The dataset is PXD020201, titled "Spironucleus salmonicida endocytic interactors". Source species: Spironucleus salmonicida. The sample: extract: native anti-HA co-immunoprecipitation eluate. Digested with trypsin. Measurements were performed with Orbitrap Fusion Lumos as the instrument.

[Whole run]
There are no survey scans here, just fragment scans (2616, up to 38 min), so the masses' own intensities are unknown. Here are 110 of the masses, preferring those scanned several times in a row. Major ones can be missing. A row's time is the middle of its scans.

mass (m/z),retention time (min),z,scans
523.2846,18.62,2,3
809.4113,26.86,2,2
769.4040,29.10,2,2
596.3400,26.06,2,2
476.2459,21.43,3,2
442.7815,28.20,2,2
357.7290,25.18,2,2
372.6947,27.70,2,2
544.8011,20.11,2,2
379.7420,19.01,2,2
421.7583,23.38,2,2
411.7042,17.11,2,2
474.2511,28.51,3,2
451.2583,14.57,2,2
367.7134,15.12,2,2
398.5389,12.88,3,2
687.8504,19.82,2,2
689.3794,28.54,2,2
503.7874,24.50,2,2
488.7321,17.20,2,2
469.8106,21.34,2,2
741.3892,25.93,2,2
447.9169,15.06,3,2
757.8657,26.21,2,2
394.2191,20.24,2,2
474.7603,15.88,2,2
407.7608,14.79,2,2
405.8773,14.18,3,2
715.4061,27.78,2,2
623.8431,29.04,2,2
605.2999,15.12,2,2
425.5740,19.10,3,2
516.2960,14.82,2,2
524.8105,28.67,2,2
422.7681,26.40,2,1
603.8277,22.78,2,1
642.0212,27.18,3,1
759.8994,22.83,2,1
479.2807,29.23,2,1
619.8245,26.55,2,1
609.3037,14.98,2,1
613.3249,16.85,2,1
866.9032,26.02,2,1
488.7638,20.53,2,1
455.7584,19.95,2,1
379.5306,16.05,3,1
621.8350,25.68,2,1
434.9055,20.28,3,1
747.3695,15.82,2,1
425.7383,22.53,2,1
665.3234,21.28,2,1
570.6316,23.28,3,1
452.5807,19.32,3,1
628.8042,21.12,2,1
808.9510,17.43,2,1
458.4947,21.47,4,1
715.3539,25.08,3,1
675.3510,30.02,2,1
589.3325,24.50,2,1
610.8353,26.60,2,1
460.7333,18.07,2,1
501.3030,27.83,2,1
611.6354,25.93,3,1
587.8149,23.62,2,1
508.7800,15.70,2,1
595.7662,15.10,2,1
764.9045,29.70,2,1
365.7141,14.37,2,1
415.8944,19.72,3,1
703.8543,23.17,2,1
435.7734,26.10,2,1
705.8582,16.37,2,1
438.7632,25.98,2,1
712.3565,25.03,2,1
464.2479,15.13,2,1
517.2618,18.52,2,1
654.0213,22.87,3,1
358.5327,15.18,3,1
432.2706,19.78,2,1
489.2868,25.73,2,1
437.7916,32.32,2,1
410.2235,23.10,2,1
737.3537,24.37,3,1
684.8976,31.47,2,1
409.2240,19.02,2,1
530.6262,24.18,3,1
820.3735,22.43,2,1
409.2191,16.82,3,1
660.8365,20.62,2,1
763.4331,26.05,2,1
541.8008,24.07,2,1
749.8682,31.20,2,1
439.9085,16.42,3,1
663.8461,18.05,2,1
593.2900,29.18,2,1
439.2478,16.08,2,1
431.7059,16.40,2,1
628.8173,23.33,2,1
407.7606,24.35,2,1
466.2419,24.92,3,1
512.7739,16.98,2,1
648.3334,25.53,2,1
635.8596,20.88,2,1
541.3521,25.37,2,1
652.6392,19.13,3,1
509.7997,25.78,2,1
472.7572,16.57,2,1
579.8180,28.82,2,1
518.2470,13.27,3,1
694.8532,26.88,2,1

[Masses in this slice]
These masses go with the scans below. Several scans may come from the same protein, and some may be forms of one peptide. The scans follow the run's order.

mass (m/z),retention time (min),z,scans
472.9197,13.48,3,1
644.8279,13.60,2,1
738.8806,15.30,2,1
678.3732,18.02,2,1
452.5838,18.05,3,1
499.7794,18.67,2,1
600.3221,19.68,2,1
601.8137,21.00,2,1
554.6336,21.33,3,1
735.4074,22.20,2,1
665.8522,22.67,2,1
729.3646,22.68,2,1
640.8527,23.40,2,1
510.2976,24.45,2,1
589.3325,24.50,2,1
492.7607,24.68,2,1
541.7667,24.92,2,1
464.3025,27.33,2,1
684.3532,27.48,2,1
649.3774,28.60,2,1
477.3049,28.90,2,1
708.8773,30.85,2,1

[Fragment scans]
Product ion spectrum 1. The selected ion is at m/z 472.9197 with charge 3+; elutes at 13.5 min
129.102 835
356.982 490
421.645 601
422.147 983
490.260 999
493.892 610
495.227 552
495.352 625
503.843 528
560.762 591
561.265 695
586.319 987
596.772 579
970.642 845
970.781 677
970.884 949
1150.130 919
Peptide matches:
* KLSQEVNQTNQK: 60%
Protein: Uncharacterized protein (SS50377_14093, V6LZ39), if the peptide is right
Fragment ions:
129.102 835 y1-H2O
356.982 490 none
421.645 601 none
422.147 983 none
490.260 999 y4
493.892 610 none
495.227 552 none
495.352 625 none
503.843 528 none
560.762 591 none
561.265 695 none
586.319 987 b5
596.772 579 none
970.642 845 none
970.781 677 none
970.884 949 none
1150.130 919 none

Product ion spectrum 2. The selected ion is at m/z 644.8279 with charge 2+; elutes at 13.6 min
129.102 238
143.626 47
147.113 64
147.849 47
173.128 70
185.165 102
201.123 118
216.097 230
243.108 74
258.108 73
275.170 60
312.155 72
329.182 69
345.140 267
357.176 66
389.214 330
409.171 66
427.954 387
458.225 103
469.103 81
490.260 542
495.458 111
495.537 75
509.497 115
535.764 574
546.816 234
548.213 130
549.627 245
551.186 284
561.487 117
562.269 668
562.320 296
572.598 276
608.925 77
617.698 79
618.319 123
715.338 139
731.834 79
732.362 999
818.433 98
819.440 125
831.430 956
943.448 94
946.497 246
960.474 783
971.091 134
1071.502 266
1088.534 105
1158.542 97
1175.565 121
Peptide matches:
* LSQEVNQTNQK: 99%
Protein: Uncharacterized protein (SS50377_14093, V6LZ39)
Fragment ions:
129.102 238 y1-H2O
143.626 47 none
147.113 64 y1
147.849 47 none
173.128 70 a2
185.165 102 none
201.123 118 b2
216.097 230 internal SQ
243.108 74 internal NQ
258.108 73 internal QE
275.170 60 y2
312.155 72 b3-NH3
329.182 69 b3
345.140 267 internal SQE
357.176 66 internal QEV
389.214 330 y3
409.171 66 none
427.954 387 none
458.225 103 b4
469.103 81 none
490.260 542 y4
495.458 111 none
495.537 75 none
509.497 115 none
535.764 574 y9-H2O++
546.816 234 none
548.213 130 none
549.627 245 none
551.186 284 none
561.487 117 none
562.269 668 none
562.320 296 none
572.598 276 none
608.925 77 none
617.698 79 none
618.319 123 y5
715.338 139 y6-NH3
731.834 79 none
732.362 999 y6
818.433 98 none
819.440 125 none
831.430 956 y7
943.448 94 y8-NH3
946.497 246 none
960.474 783 y8
971.091 134 none
1071.502 266 y9-NH3
1088.534 105 y9
1158.542 97 y10-NH3
1175.565 121 y10

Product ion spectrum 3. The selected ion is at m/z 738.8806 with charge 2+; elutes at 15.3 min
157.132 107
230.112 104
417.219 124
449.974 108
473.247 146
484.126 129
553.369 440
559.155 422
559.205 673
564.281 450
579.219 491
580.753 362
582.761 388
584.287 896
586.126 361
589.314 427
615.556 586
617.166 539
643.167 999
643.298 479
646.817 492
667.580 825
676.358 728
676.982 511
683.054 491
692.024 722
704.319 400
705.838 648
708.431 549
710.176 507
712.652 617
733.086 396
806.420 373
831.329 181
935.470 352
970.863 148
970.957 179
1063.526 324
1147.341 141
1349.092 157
Peptide matches:
* ALTQQEKNFNQR: 90%
Protein: Uncharacterized protein (SS50377_16793, V6LFZ5)
Fragment ions:
157.132 107 a2
230.112 104 none
417.219 124 y3
449.974 108 none
473.247 146 none
484.126 129 none
553.369 440 none
559.155 422 none
559.205 673 none
564.281 450 y4
579.219 491 none
580.753 362 none
582.761 388 none
584.287 896 none
586.126 361 none
589.314 427 none
615.556 586 none
617.166 539 none
643.167 999 none
643.298 479 none
646.817 492 y10++
667.580 825 none
676.358 728 none
676.982 511 none
683.054 491 none
692.024 722 none
704.319 400 none
705.838 648 none
708.431 549 none
710.176 507 none
712.652 617 none
733.086 396 none
806.420 373 y6
831.329 181 none
935.470 352 y7
970.863 148 none
970.957 179 none
1063.526 324 y8
1147.341 141 none
1349.092 157 none

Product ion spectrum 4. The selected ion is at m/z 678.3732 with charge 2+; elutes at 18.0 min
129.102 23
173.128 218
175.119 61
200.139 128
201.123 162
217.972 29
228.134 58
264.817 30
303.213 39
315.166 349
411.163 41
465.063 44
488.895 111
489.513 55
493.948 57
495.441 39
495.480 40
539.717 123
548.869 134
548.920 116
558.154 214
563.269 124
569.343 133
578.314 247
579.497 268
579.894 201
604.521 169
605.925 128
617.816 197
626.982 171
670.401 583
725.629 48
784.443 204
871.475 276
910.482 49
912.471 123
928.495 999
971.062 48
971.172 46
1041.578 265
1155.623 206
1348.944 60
Peptide matches:
* SLNLGSNPAAQKR: 99%
Protein: Uncharacterized protein (SS50377_14761, V6LLV6)
Fragment ions:
129.102 23 none
173.128 218 a2
175.119 61 y1
200.139 128 internal LN-CO
201.123 162 b2
217.972 29 none
228.134 58 internal LN
264.817 30 none
303.213 39 y2
315.166 349 b3
411.163 41 none
465.063 44 none
488.895 111 none
489.513 55 none
493.948 57 none
495.441 39 none
495.480 40 none
539.717 123 none
548.869 134 none
548.920 116 none
558.154 214 none
563.269 124 none
569.343 133 none
578.314 247 y11++
579.497 268 none
579.894 201 none
604.521 169 none
605.925 128 none
617.816 197 none
626.982 171 none
670.401 583 y6
725.629 48 none
784.443 204 y7
871.475 276 y8
910.482 49 y9-H2O
912.471 123 none
928.495 999 y9
971.062 48 none
971.172 46 none
1041.578 265 y10
1155.623 206 y11
1348.944 60 none

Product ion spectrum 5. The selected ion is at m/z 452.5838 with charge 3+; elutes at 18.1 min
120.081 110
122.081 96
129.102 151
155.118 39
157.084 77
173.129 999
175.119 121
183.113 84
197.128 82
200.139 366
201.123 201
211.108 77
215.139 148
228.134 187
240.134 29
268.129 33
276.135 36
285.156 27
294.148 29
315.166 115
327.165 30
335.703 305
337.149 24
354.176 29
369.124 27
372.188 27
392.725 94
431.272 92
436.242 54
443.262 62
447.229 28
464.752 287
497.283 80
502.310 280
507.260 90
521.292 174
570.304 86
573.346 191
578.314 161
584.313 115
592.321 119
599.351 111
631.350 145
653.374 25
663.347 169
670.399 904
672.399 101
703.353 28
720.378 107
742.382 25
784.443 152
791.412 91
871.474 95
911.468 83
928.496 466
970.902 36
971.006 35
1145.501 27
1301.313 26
The same neutral mass as scan 4, at another charge and at about the same time. The peaks in common include scan 4's b2, b3, y1, y6, y7, y8, y9 and y11++.
Peptide matches:
* SLNLGSNPAAQKR: 99%
Protein: Uncharacterized protein (SS50377_14761, V6LLV6)
Fragment ions:
120.081 110 none
122.081 96 none
129.102 151 none
155.118 39 none
157.084 77 none
173.129 999 a2
175.119 121 y1
183.113 84 b2-H2O
197.128 82 none
200.139 366 internal LN-CO
201.123 201 b2
211.108 77 none
215.139 148 none
228.134 187 internal LN
240.134 29 internal PAA
268.129 33 none
276.135 36 none
285.156 27 internal NLG
294.148 29 none
315.166 115 b3
327.165 30 none
335.703 305 y6++
337.149 24 none
354.176 29 internal NPAA
369.124 27 none
372.188 27 internal NLGS
392.725 94 y7++
431.272 92 y3
436.242 54 y8++
443.262 62 none
447.229 28 none
464.752 287 y9++
497.283 80 none
502.310 280 y4
507.260 90 none
521.292 174 y10++
570.304 86 none
573.346 191 y5
578.314 161 y11++
584.313 115 none
592.321 119 none
599.351 111 none
631.350 145 none
653.374 25 y6-NH3
663.347 169 none
670.399 904 y6
672.399 101 none
703.353 28 none
720.378 107 none
742.382 25 none
784.443 152 y7
791.412 91 none
871.474 95 y8
911.468 83 y9-NH3
928.496 466 y9
970.902 36 none
971.006 35 none
1145.501 27 none
1301.313 26 none

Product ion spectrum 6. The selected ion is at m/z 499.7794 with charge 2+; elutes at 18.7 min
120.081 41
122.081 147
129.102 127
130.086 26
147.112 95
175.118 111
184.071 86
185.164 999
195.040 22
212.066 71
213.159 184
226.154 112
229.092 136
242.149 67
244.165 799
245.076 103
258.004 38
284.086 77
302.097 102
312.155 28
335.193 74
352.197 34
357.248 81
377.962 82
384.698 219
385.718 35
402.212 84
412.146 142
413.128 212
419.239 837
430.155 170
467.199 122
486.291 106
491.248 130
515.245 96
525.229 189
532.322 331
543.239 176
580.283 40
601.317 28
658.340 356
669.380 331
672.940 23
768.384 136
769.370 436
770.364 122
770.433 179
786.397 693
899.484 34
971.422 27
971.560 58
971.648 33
Peptide matches:
* VIQGDEIPK: 99%
Protein: Uncharacterized protein (SS50377_14761, V6LLV6)
Fragment ions:
120.081 41 none
122.081 147 none
129.102 127 y1-H2O
130.086 26 y1-NH3
147.112 95 y1
175.118 111 none
184.071 86 none
185.164 999 a2
195.040 22 none
212.066 71 none
213.159 184 b2
226.154 112 y2-H2O
229.092 136 none
242.149 67 internal IQ
244.165 799 y2
245.076 103 internal DE
258.004 38 none
284.086 77 internal GDE-H2O
302.097 102 internal GDE
312.155 28 none
335.193 74 none
352.197 34 none
357.248 81 y3
377.962 82 none
384.698 219 y7-H2O++
385.718 35 none
402.212 84 none
412.146 142 none
413.128 212 none
419.239 837 none
430.155 170 internal QGDE
467.199 122 none
486.291 106 y4
491.248 130 none
515.245 96 none
525.229 189 none
532.322 331 none
543.239 176 none
580.283 40 none
601.317 28 y5
658.340 356 y6
669.380 331 none
672.940 23 none
768.384 136 y7-H2O
769.370 436 y7-NH3
770.364 122 none
770.433 179 none
786.397 693 y7
899.484 34 y8
971.422 27 none
971.560 58 none
971.648 33 none
Likely also present: NNTHIPFR [z=2] - 175.12 is y1 | 229.09 is b2 | 419.24 is y3 | 467.20 is b4 | 532.32 is y4 | 580.28 is b5 | 669.38 is y5 | 770.43 is y6

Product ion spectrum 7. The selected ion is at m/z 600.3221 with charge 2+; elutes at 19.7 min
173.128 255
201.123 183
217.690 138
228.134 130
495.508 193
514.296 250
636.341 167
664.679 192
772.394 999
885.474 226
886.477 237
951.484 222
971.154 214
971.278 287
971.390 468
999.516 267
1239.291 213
Relative to scan 5, the neutral mass is about 156.10 Da lighter. The peaks in common include that scan's b2. Shifted by that mass: that scan's y6 to 514.30 (y5 here), y9 to 772.39 (y8 here).
Peptide matches:
* SLNLGSNPAAQK: 90%
Protein: Uncharacterized protein (SS50377_14761, V6LLV6)
Fragment ions:
173.128 255 a2
201.123 183 b2
217.690 138 none
228.134 130 internal LN
495.508 193 none
514.296 250 y5
636.341 167 none
664.679 192 none
772.394 999 y8
885.474 226 y9
886.477 237 y9 isotope
951.484 222 none
971.154 214 none
971.278 287 none
971.390 468 none
999.516 267 y10
1239.291 213 none

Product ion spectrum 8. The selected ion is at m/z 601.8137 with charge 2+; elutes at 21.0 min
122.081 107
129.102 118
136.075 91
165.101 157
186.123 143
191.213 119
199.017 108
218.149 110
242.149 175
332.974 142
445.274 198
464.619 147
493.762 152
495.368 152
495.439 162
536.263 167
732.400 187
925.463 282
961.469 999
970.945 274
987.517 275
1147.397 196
Peptide matches:
* IQNDGMVNIAK: 90%
Protein: Uncharacterized protein (SS50377_14761, V6LLV6)
Fragment ions:
122.081 107 none
129.102 118 y1-H2O
136.075 91 none
165.101 157 none
186.123 143 none
191.213 119 none
199.017 108 none
218.149 110 y2
242.149 175 b2
332.974 142 none
445.274 198 y4
464.619 147 none
493.762 152 none
495.368 152 none
495.439 162 none
536.263 167 y10-H2O++
732.400 187 y7
925.463 282 none
961.469 999 y9
970.945 274 none
987.517 275 none
1147.397 196 none

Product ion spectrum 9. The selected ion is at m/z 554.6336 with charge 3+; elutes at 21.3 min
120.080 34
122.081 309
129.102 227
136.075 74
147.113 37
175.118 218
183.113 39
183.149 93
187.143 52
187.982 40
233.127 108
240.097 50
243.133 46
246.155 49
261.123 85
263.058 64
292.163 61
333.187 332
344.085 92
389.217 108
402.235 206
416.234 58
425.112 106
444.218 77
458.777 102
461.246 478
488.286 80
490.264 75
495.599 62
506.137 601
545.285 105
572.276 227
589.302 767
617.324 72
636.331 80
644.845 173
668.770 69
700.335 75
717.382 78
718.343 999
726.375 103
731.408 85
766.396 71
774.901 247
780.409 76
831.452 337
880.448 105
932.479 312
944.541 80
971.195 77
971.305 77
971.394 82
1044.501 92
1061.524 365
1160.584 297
Peptide matches:
* LPYKVETIEQQSAR: 99%
Protein: Malate dehydrogenase (SS50377_19181, K7R1I6)
Fragment ions:
120.080 34 none
122.081 309 none
129.102 227 none
136.075 74 immonium Y
147.113 37 none
175.118 218 y1
183.113 39 none
183.149 93 a2
187.143 52 none
187.982 40 none
233.127 108 internal PY-CO
240.097 50 none
243.133 46 internal IE
246.155 49 y2
261.123 85 internal PY
263.058 64 none
292.163 61 internal YK
333.187 332 y3
344.085 92 none
389.217 108 internal PYK
402.235 206 none
416.234 58 b7++
425.112 106 none
444.218 77 y4-NH3
458.777 102 none
461.246 478 y4
488.286 80 internal PYKV
490.264 75 none
495.599 62 none
506.137 601 none
545.285 105 none
572.276 227 y5-NH3
589.302 767 y5
617.324 72 internal PYKVE
636.331 80 y11-NH3++
644.845 173 y11++
668.770 69 none
700.335 75 y6-H2O
717.382 78 none
718.343 999 y6
726.375 103 y12++
731.408 85 none
766.396 71 y13-NH3++
774.901 247 y13++
780.409 76 none
831.452 337 b7
880.448 105 none
932.479 312 y8
944.541 80 b8
971.195 77 none
971.305 77 none
971.394 82 none
1044.501 92 y9-NH3
1061.524 365 y9
1160.584 297 y10

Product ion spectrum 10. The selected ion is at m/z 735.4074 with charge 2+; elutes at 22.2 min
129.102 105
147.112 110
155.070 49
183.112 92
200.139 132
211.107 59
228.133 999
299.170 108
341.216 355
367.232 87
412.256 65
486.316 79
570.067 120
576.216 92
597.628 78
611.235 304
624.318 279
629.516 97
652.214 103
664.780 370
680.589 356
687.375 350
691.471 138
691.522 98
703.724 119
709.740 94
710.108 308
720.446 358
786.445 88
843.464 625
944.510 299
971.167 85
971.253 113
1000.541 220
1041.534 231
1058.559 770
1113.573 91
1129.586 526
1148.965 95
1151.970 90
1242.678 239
Peptide matches:
* INLANTGVNNQAIK: 99%
Protein: Uncharacterized protein (SS50377_14761, V6LLV6)
Fragment ions:
129.102 105 y1-H2O
147.112 110 y1
155.070 49 none
183.112 92 none
200.139 132 a2
211.107 59 b2-NH3
228.133 999 b2
299.170 108 internal NLA
341.216 355 b3
367.232 87 none
412.256 65 b4
486.316 79 none
570.067 120 none
576.216 92 none
597.628 78 none
611.235 304 none
624.318 279 none
629.516 97 none
652.214 103 none
664.780 370 none
680.589 356 none
687.375 350 y6
691.471 138 none
691.522 98 none
703.724 119 none
709.740 94 none
710.108 308 none
720.446 358 none
786.445 88 y7
843.464 625 y8
944.510 299 y9
971.167 85 none
971.253 113 none
1000.541 220 none
1041.534 231 y10-NH3
1058.559 770 y10
1113.573 91 none
1129.586 526 y11
1148.965 95 none
1151.970 90 none
1242.678 239 y12

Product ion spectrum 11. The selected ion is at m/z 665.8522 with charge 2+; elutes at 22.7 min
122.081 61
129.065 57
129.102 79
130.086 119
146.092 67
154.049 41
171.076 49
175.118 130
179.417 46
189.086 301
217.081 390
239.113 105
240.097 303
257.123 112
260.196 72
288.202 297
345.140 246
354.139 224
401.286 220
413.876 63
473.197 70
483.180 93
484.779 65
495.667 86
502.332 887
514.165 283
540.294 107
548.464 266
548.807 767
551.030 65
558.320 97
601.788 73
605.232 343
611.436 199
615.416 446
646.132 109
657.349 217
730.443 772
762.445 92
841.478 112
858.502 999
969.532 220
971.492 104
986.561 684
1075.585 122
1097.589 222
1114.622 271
Peptide matches:
* SEQQQDITIIR: 99%
Protein: Uncharacterized protein (SS50377_16169, V6LSU8)
Fragment ions:
122.081 61 none
129.065 57 none
129.102 79 none
130.086 119 none
146.092 67 none
154.049 41 none
171.076 49 none
175.118 130 y1
179.417 46 none
189.086 301 a2
217.081 390 b2
239.113 105 none
240.097 303 none
257.123 112 internal QQ
260.196 72 none
288.202 297 y2
345.140 246 b3
354.139 224 none
401.286 220 y3
413.876 63 none
473.197 70 b4
483.180 93 none
484.779 65 y8-H2O++
495.667 86 none
502.332 887 y4
514.165 283 none
540.294 107 none
548.464 266 none
548.807 767 y9-H2O++
551.030 65 none
558.320 97 none
601.788 73 none
605.232 343 none
611.436 199 none
615.416 446 y5
646.132 109 none
657.349 217 none
730.443 772 y6
762.445 92 none
841.478 112 y7-NH3
858.502 999 y7
969.532 220 y8-NH3
971.492 104 none
986.561 684 y8
1075.585 122 none
1097.589 222 y9-NH3
1114.622 271 y9

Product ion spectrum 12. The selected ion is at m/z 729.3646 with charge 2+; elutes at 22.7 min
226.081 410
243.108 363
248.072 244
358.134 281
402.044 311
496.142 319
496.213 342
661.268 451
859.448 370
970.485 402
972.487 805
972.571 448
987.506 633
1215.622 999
Peptide matches:
* NQDIQELNNLEK: 90%
Protein: Uncharacterized protein (SS50377_16169, V6LSU8)
Fragment ions:
226.081 410 b2-NH3
243.108 363 b2
248.072 244 none
358.134 281 b3
402.044 311 none
496.142 319 none
496.213 342 none
661.268 451 none
859.448 370 y7
970.485 402 y8-NH3
972.487 805 none
972.571 448 none
987.506 633 y8
1215.622 999 y10

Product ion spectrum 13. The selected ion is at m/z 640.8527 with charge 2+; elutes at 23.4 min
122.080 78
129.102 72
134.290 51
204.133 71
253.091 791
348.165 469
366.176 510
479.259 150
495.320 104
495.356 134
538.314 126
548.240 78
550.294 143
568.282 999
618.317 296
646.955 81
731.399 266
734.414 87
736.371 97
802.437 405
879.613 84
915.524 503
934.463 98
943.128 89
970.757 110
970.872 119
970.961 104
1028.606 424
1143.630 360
Peptide matches:
* HDILALANTGAGK: 99%
Protein: ATP-dependent RNA helicase (SS50377_13791, V6LR82)
Fragment ions:
122.080 78 none
129.102 72 y1-H2O
134.290 51 none
204.133 71 y2
253.091 791 b2
348.165 469 b3-H2O
366.176 510 b3
479.259 150 b4
495.320 104 none
495.356 134 none
538.314 126 none
548.240 78 none
550.294 143 b5
568.282 999 none
618.317 296 y7
646.955 81 none
731.399 266 y8
734.414 87 b7
736.371 97 none
802.437 405 y9
879.613 84 none
915.524 503 y10
934.463 98 none
943.128 89 none
970.757 110 none
970.872 119 none
970.961 104 none
1028.606 424 y11
1143.630 360 y12

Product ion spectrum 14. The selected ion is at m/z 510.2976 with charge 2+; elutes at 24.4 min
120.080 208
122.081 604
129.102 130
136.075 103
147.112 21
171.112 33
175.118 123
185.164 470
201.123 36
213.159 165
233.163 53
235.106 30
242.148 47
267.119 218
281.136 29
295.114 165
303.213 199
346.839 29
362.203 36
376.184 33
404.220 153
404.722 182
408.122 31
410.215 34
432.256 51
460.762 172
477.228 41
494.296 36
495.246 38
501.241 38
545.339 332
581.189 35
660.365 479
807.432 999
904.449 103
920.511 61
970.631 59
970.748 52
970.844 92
Peptide matches:
* VLFDIEKR: 99%
Protein: ATP-dependent RNA helicase (SS50377_13791, V6LR82)
Fragment ions:
120.080 208 immonium F
122.081 604 none
129.102 130 none
136.075 103 none
147.112 21 none
171.112 33 none
175.118 123 y1
185.164 470 a2
201.123 36 none
213.159 165 b2
233.163 53 none
235.106 30 none
242.148 47 none
267.119 218 none
281.136 29 none
295.114 165 none
303.213 199 y2
346.839 29 none
362.203 36 none
376.184 33 internal LFD
404.220 153 y6++
404.722 182 none
408.122 31 none
410.215 34 none
432.256 51 y3
460.762 172 y7++
477.228 41 none
494.296 36 none
495.246 38 none
501.241 38 none
545.339 332 y4
581.189 35 none
660.365 479 y5
807.432 999 y6
904.449 103 none
920.511 61 y7
970.631 59 none
970.748 52 none
970.844 92 none

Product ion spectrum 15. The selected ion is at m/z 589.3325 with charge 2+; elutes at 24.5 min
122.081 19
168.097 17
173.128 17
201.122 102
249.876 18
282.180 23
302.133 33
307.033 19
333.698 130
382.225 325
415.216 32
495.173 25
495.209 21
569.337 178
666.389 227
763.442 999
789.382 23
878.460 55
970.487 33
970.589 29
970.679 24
Peptide matches:
* LSVDPPPSLPR: 99%
Protein: Uncharacterized protein (SS50377_17119, V6LFY4)
Fragment ions:
122.081 19 none
168.097 17 none
173.128 17 a2
201.122 102 b2
249.876 18 none
282.180 23 b3-H2O
302.133 33 internal SVD
307.033 19 none
333.698 130 y6++
382.225 325 y7++
415.216 32 b4
495.173 25 none
495.209 21 none
569.337 178 y5
666.389 227 y6
763.442 999 y7
789.382 23 none
878.460 55 y8
970.487 33 none
970.589 29 none
970.679 24 none

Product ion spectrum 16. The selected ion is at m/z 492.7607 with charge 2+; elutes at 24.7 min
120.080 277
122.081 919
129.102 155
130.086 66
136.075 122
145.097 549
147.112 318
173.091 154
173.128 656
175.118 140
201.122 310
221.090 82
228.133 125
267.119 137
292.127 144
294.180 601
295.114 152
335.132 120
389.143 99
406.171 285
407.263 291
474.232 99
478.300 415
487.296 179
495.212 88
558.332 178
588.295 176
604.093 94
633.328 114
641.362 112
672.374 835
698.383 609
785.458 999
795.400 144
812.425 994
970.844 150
Peptide matches:
* ATNGYALFK: 99%
Protein: Uncharacterized protein (SS50377_14761, V6LLV6)
Fragment ions:
120.080 277 immonium F
122.081 919 none
129.102 155 y1-H2O
130.086 66 y1-NH3
136.075 122 immonium Y
145.097 549 a2
147.112 318 y1
173.091 154 b2
173.128 656 none
175.118 140 none
201.122 310 none
221.090 82 internal GY
228.133 125 none
267.119 137 none
292.127 144 internal GYA
294.180 601 y2
295.114 152 none
335.132 120 internal NGY
389.143 99 none
406.171 285 internal NGYA
407.263 291 y3
474.232 99 none
478.300 415 y4
487.296 179 none
495.212 88 none
558.332 178 none
588.295 176 none
604.093 94 none
633.328 114 none
641.362 112 y5
672.374 835 none
698.383 609 y6
785.458 999 none
795.400 144 y7-NH3
812.425 994 y7
970.844 150 none

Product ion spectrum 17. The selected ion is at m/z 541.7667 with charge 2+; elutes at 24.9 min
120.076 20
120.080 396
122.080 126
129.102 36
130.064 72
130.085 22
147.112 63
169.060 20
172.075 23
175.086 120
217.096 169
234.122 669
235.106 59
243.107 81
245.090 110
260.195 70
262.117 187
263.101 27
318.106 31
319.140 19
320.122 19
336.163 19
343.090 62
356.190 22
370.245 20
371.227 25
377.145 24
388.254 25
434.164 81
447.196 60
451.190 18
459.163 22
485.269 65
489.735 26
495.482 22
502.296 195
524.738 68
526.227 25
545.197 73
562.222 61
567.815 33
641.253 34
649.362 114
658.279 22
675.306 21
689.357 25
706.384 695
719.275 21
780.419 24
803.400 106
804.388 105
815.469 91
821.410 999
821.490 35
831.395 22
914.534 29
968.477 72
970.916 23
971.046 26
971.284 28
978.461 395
Peptide matches:
* NFDGFNQLK: 99%
Protein: ATP-dependent RNA helicase (SS50377_13791, V6LR82)
Fragment ions:
120.076 20 none
120.080 396 immonium F
122.080 126 none
129.102 36 y1-H2O
130.064 72 none
130.085 22 y1-NH3
147.112 63 y1
169.060 20 none
172.075 23 none
175.086 120 none
217.096 169 none
234.122 669 a2
235.106 59 internal FD-CO
243.107 81 internal NQ
245.090 110 b2-NH3
260.195 70 y2
262.117 187 b2
263.101 27 internal FD
318.106 31 none
319.140 19 internal GFN
320.122 19 internal FDG
336.163 19 none
343.090 62 none
356.190 22 internal NQL
370.245 20 y3-H2O
371.227 25 y3-NH3
377.145 24 b3
388.254 25 y3
434.164 81 b4
447.196 60 internal GFNQ
451.190 18 none
459.163 22 none
485.269 65 y4-NH3
489.735 26 none
495.482 22 none
502.296 195 y4
524.738 68 none
526.227 25 none
545.197 73 none
562.222 61 none
567.815 33 none
641.253 34 none
649.362 114 y5
658.279 22 none
675.306 21 none
689.357 25 y6-NH3
706.384 695 y6
719.275 21 none
780.419 24 none
803.400 106 y7-H2O
804.388 105 y7-NH3
815.469 91 none
821.410 999 y7
821.490 35 none
831.395 22 none
914.534 29 none
968.477 72 y8
970.916 23 none
971.046 26 none
971.284 28 none
978.461 395 none

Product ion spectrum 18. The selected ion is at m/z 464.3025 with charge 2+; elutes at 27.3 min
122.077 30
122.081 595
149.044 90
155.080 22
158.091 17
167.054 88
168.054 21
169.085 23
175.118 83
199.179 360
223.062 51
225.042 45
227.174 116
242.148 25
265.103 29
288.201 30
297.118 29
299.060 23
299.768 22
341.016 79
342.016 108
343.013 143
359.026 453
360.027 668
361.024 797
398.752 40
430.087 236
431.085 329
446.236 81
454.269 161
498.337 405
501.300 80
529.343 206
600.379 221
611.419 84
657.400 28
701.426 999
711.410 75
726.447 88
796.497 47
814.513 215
Peptide matches:
* ILTALQLR: 98%
Protein: Uncharacterized protein (SS50377_14093, V6LZ39)
Fragment ions:
122.077 30 none
122.081 595 none
149.044 90 none
155.080 22 none
158.091 17 y1-NH3
167.054 88 none
168.054 21 none
169.085 23 none
175.118 83 y1
199.179 360 a2
223.062 51 none
225.042 45 none
227.174 116 b2
242.148 25 none
265.103 29 none
288.201 30 y2
297.118 29 none
299.060 23 none
299.768 22 none
341.016 79 none
342.016 108 none
343.013 143 none
359.026 453 none
360.027 668 none
361.024 797 none
398.752 40 y7-H2O++
430.087 236 none
431.085 329 none
446.236 81 none
454.269 161 none
498.337 405 none
501.300 80 none
529.343 206 y4
600.379 221 y5
611.419 84 none
657.400 28 none
701.426 999 y6
711.410 75 none
726.447 88 none
796.497 47 y7-H2O
814.513 215 y7

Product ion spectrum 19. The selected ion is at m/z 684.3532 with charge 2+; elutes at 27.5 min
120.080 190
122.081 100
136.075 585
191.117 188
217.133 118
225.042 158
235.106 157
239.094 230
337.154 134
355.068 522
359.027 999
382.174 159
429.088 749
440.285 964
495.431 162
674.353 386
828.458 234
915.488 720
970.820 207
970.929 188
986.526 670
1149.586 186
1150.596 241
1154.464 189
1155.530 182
Peptide matches:
* AFYASGSPFPPVK: 90%
Protein: Malate dehydrogenase (SS50377_19181, K7R1I6)
Fragment ions:
120.080 190 immonium F
122.081 100 none
136.075 585 immonium Y
191.117 188 a2
217.133 118 none
225.042 158 none
235.106 157 internal YA
239.094 230 none
337.154 134 none
355.068 522 none
359.027 999 none
382.174 159 b3
429.088 749 none
440.285 964 y4
495.431 162 none
674.353 386 none
828.458 234 y8
915.488 720 y9
970.820 207 none
970.929 188 none
986.526 670 y10
1149.586 186 y11
1150.596 241 y11 isotope
1154.464 189 none
1155.530 182 none

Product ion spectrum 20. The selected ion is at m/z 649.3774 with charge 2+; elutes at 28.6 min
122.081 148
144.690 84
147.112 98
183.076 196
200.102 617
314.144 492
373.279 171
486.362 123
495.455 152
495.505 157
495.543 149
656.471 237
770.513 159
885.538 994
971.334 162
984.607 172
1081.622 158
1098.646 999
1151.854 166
Peptide matches:
* AQNVDNGLLILK: 99%
Protein: Protein phosphatase PP2A regulatory subunit A (SS50377_12717, V6LRD4)
Fragment ions:
122.081 148 none
144.690 84 none
147.112 98 y1
183.076 196 b2-NH3
200.102 617 b2
314.144 492 b3
373.279 171 y3
486.362 123 y4
495.455 152 none
495.505 157 none
495.543 149 none
656.471 237 y6
770.513 159 y7
885.538 994 y8
971.334 162 none
984.607 172 y9
1081.622 158 y10-NH3
1098.646 999 y10
1151.854 166 none

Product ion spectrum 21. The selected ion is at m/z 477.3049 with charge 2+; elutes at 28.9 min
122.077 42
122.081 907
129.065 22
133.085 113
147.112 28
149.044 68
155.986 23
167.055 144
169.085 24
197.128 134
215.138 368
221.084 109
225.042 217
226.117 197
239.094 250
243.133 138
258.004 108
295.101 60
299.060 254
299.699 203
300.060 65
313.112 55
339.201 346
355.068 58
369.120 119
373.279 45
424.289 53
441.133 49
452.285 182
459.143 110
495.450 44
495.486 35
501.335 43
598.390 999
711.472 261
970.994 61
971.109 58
Peptide matches:
* EILPQLIK: 85%
Protein: Protein phosphatase PP2A regulatory subunit A (SS50377_12717, V6LRD4)
Fragment ions:
122.077 42 none
122.081 907 none
129.065 22 none
133.085 113 none
147.112 28 y1
149.044 68 none
155.986 23 none
167.055 144 none
169.085 24 none
197.128 134 none
215.138 368 a2
221.084 109 none
225.042 217 none
226.117 197 none
239.094 250 none
243.133 138 b2
258.004 108 none
295.101 60 none
299.060 254 none
299.699 203 y5++
300.060 65 none
313.112 55 none
339.201 346 internal LPQ
355.068 58 none
369.120 119 none
373.279 45 y3
424.289 53 none
441.133 49 none
452.285 182 internal ILPQ
459.143 110 none
495.450 44 none
495.486 35 none
501.335 43 y4
598.390 999 y5
711.472 261 y6
970.994 61 none
971.109 58 none

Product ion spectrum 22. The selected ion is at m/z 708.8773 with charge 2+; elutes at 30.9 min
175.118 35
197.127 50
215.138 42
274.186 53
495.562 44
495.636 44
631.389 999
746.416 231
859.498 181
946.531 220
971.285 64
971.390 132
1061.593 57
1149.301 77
Peptide matches:
* ELNNSLDPLFVR: 99%
Protein: Uncharacterized protein (SS50377_16169, V6LSU8)
Fragment ions:
175.118 35 y1
197.127 50 none
215.138 42 a2
274.186 53 y2
495.562 44 none
495.636 44 none
631.389 999 y5
746.416 231 y6
859.498 181 y7
946.531 220 y8
971.285 64 none
971.390 132 none
1061.593 57 none
1149.301 77 none

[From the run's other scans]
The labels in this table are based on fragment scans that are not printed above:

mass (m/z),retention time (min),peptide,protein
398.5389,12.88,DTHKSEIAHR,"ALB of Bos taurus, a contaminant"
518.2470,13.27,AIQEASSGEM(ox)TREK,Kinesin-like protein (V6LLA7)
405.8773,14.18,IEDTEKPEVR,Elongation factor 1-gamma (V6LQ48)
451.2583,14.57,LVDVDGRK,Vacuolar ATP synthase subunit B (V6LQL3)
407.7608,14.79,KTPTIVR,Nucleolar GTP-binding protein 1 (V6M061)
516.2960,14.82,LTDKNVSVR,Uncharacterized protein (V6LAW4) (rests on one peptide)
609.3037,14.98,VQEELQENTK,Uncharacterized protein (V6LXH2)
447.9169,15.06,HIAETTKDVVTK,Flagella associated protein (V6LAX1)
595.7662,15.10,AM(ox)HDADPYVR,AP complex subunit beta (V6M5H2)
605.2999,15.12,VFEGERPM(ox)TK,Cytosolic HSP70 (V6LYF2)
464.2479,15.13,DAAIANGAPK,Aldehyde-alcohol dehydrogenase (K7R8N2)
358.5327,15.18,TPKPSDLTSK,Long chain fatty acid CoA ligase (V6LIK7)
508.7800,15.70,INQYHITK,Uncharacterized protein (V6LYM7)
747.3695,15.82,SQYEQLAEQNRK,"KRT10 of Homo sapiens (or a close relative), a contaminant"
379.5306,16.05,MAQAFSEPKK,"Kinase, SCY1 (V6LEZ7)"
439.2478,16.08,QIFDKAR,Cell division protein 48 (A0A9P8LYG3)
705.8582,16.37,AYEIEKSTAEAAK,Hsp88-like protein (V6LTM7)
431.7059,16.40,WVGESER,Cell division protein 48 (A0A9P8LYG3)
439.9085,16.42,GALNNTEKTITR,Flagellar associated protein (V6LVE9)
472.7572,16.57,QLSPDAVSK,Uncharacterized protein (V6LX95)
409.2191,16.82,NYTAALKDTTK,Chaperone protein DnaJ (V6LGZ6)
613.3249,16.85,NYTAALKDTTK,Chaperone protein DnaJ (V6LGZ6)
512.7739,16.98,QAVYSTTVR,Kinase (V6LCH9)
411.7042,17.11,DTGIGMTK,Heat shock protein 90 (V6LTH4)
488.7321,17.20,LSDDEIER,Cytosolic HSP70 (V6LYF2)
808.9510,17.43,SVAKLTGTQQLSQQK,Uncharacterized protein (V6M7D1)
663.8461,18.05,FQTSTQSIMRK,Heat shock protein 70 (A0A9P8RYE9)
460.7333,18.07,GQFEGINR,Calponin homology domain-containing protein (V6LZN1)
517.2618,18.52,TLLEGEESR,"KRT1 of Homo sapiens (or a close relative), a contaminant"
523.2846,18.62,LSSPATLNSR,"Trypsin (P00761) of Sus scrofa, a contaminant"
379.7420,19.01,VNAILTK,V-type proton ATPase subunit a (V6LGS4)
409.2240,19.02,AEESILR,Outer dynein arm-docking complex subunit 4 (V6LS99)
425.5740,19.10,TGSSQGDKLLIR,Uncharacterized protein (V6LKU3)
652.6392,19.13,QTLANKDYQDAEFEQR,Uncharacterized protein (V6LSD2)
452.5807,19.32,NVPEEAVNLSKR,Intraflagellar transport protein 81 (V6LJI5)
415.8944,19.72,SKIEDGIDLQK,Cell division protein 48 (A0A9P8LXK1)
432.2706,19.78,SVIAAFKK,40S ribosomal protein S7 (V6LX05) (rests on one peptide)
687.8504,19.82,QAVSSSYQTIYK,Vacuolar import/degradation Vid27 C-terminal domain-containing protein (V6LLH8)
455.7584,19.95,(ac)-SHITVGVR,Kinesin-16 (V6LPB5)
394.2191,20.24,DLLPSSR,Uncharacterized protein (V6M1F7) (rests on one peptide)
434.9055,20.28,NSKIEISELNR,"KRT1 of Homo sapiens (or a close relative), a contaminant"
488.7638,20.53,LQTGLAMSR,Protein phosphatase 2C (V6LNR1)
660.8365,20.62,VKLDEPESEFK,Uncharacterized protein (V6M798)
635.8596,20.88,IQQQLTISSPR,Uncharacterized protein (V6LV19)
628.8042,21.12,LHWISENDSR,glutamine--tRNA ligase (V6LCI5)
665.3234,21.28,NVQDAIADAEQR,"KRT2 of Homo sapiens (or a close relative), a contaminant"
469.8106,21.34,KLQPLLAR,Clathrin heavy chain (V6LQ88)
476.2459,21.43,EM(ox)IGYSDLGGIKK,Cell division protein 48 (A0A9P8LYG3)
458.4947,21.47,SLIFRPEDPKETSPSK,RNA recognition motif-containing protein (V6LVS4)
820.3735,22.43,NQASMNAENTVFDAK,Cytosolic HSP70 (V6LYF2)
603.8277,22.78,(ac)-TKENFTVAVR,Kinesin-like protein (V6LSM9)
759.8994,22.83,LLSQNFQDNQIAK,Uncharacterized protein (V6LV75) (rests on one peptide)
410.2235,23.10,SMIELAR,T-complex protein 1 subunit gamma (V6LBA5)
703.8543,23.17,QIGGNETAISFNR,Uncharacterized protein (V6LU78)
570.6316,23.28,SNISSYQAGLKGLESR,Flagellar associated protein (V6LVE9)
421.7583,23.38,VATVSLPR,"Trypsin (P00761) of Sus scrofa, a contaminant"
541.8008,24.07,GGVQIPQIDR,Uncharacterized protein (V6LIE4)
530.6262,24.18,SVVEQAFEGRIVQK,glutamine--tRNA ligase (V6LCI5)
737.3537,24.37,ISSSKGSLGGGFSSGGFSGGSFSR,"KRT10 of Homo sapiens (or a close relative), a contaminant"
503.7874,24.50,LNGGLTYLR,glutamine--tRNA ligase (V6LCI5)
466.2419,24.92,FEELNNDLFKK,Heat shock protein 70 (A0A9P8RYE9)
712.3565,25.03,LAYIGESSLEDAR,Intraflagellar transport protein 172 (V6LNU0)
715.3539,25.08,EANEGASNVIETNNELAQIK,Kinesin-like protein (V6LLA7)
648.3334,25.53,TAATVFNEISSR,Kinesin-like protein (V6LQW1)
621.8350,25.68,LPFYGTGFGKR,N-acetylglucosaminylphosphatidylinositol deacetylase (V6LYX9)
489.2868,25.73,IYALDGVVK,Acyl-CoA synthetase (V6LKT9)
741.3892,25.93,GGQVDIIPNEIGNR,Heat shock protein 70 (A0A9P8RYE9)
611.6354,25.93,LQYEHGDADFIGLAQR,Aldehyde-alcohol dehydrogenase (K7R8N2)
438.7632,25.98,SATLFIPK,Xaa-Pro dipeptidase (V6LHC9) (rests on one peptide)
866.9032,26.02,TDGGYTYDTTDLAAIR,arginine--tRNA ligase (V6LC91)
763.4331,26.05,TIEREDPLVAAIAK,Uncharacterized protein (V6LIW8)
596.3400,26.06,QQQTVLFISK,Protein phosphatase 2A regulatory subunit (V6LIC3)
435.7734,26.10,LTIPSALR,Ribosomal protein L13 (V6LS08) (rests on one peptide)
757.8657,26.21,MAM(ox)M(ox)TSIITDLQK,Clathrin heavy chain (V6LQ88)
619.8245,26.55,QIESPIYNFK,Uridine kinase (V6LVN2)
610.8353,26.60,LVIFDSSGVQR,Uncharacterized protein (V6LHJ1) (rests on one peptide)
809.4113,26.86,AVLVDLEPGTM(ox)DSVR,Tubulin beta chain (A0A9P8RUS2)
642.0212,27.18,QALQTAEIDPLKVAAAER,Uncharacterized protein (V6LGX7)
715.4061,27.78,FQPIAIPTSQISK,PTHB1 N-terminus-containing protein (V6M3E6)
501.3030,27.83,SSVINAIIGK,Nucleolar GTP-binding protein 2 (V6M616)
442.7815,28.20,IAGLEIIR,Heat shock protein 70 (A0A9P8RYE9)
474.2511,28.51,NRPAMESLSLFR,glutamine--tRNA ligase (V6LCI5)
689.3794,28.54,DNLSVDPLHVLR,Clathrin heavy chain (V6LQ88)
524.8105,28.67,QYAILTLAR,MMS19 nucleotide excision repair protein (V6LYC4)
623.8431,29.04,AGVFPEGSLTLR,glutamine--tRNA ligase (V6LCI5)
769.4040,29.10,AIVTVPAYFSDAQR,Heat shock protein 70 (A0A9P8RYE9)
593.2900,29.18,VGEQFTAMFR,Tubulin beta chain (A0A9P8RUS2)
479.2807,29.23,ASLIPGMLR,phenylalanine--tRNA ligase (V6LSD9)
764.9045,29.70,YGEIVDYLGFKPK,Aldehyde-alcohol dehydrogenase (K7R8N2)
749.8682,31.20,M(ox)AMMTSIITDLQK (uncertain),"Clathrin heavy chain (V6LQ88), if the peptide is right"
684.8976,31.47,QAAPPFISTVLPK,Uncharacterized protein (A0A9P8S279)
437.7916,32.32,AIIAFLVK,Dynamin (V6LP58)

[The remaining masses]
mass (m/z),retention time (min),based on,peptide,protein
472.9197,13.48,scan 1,KLSQEVNQTNQK (uncertain),"Uncharacterized protein (V6LZ39), if the peptide is right"
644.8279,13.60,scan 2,LSQEVNQTNQK,Uncharacterized protein (V6LZ39)
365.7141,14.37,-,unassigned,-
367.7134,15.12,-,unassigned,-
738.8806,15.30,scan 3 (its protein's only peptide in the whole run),ALTQQEKNFNQR,Uncharacterized protein (V6LFZ5) (rests on one peptide)
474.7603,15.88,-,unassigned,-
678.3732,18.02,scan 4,SLNLGSNPAAQKR,Uncharacterized protein (V6LLV6)
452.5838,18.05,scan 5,SLNLGSNPAAQKR,Uncharacterized protein (V6LLV6)
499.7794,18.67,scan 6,VIQGDEIPK,Uncharacterized protein (V6LLV6)
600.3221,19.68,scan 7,SLNLGSNPAAQK,Uncharacterized protein (V6LLV6)
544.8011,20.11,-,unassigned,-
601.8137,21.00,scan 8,IQNDGMVNIAK,Uncharacterized protein (V6LLV6)
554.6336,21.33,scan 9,LPYKVETIEQQSAR,Malate dehydrogenase (K7R1I6)
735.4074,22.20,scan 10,INLANTGVNNQAIK,Uncharacterized protein (V6LLV6)
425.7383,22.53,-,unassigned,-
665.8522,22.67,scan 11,SEQQQDITIIR,Uncharacterized protein (V6LSU8)
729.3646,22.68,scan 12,NQDIQELNNLEK,Uncharacterized protein (V6LSU8)
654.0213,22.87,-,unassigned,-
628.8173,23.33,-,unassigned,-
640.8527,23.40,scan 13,HDILALANTGAGK,ATP-dependent RNA helicase (V6LR82)
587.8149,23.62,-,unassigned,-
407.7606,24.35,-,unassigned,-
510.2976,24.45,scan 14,VLFDIEKR,ATP-dependent RNA helicase (V6LR82)
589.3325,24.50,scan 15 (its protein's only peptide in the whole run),LSVDPPPSLPR,Uncharacterized protein (V6LFY4) (rests on one peptide)
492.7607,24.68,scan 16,ATNGYALFK,Uncharacterized protein (V6LLV6)
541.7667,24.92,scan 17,NFDGFNQLK,ATP-dependent RNA helicase (V6LR82)
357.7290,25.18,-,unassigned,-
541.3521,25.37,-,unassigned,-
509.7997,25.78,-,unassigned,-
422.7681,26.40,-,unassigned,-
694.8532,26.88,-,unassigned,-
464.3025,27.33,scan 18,ILTALQLR,Uncharacterized protein (V6LZ39)
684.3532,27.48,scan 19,AFYASGSPFPPVK,Malate dehydrogenase (K7R1I6)
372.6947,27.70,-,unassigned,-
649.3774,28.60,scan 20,AQNVDNGLLILK,Protein phosphatase PP2A regulatory subunit A (V6LRD4)
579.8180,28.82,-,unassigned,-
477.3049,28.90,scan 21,EILPQLIK,Protein phosphatase PP2A regulatory subunit A (V6LRD4)
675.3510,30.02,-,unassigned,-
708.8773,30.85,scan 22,ELNNSLDPLFVR,Uncharacterized protein (V6LSU8)

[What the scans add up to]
- Scans 2 and 18: 2 peptides of Uncharacterized protein (SS50377_14093, V6LZ39). These scans cover residues 435-445 and 493-500 of its 694 residues. Scan 1 may belong here too.
- Scans 4, 5, 6, 7, 8, 10 and 16: 6 peptides of Uncharacterized protein (SS50377_14761, V6LLV6). These scans cover residues 133-145, 178-186, 197-210, 319-327 and 450-460 of its 713 residues.
- Scans 9 and 19: 2 peptides of Malate dehydrogenase (SS50377_19181, K7R1I6). These scans cover residues 28-41 and 428-440 of its 551 residues.
- Scans 11, 12 and 22: 3 peptides of Uncharacterized protein (SS50377_16169, V6LSU8). These scans cover residues 7-18, 207-217 and 299-310 of its 336 residues.
- Scans 13, 14 and 17: 3 peptides of ATP-dependent RNA helicase (SS50377_13791, V6LR82). These scans cover residues 61-69, 89-96 and 160-172 of its 579 residues.
- Scans 20 and 21: 2 peptides of Protein phosphatase PP2A regulatory subunit A (SS50377_12717, V6LRD4). These scans cover residues 232-243 and 265-272 of its 626 residues.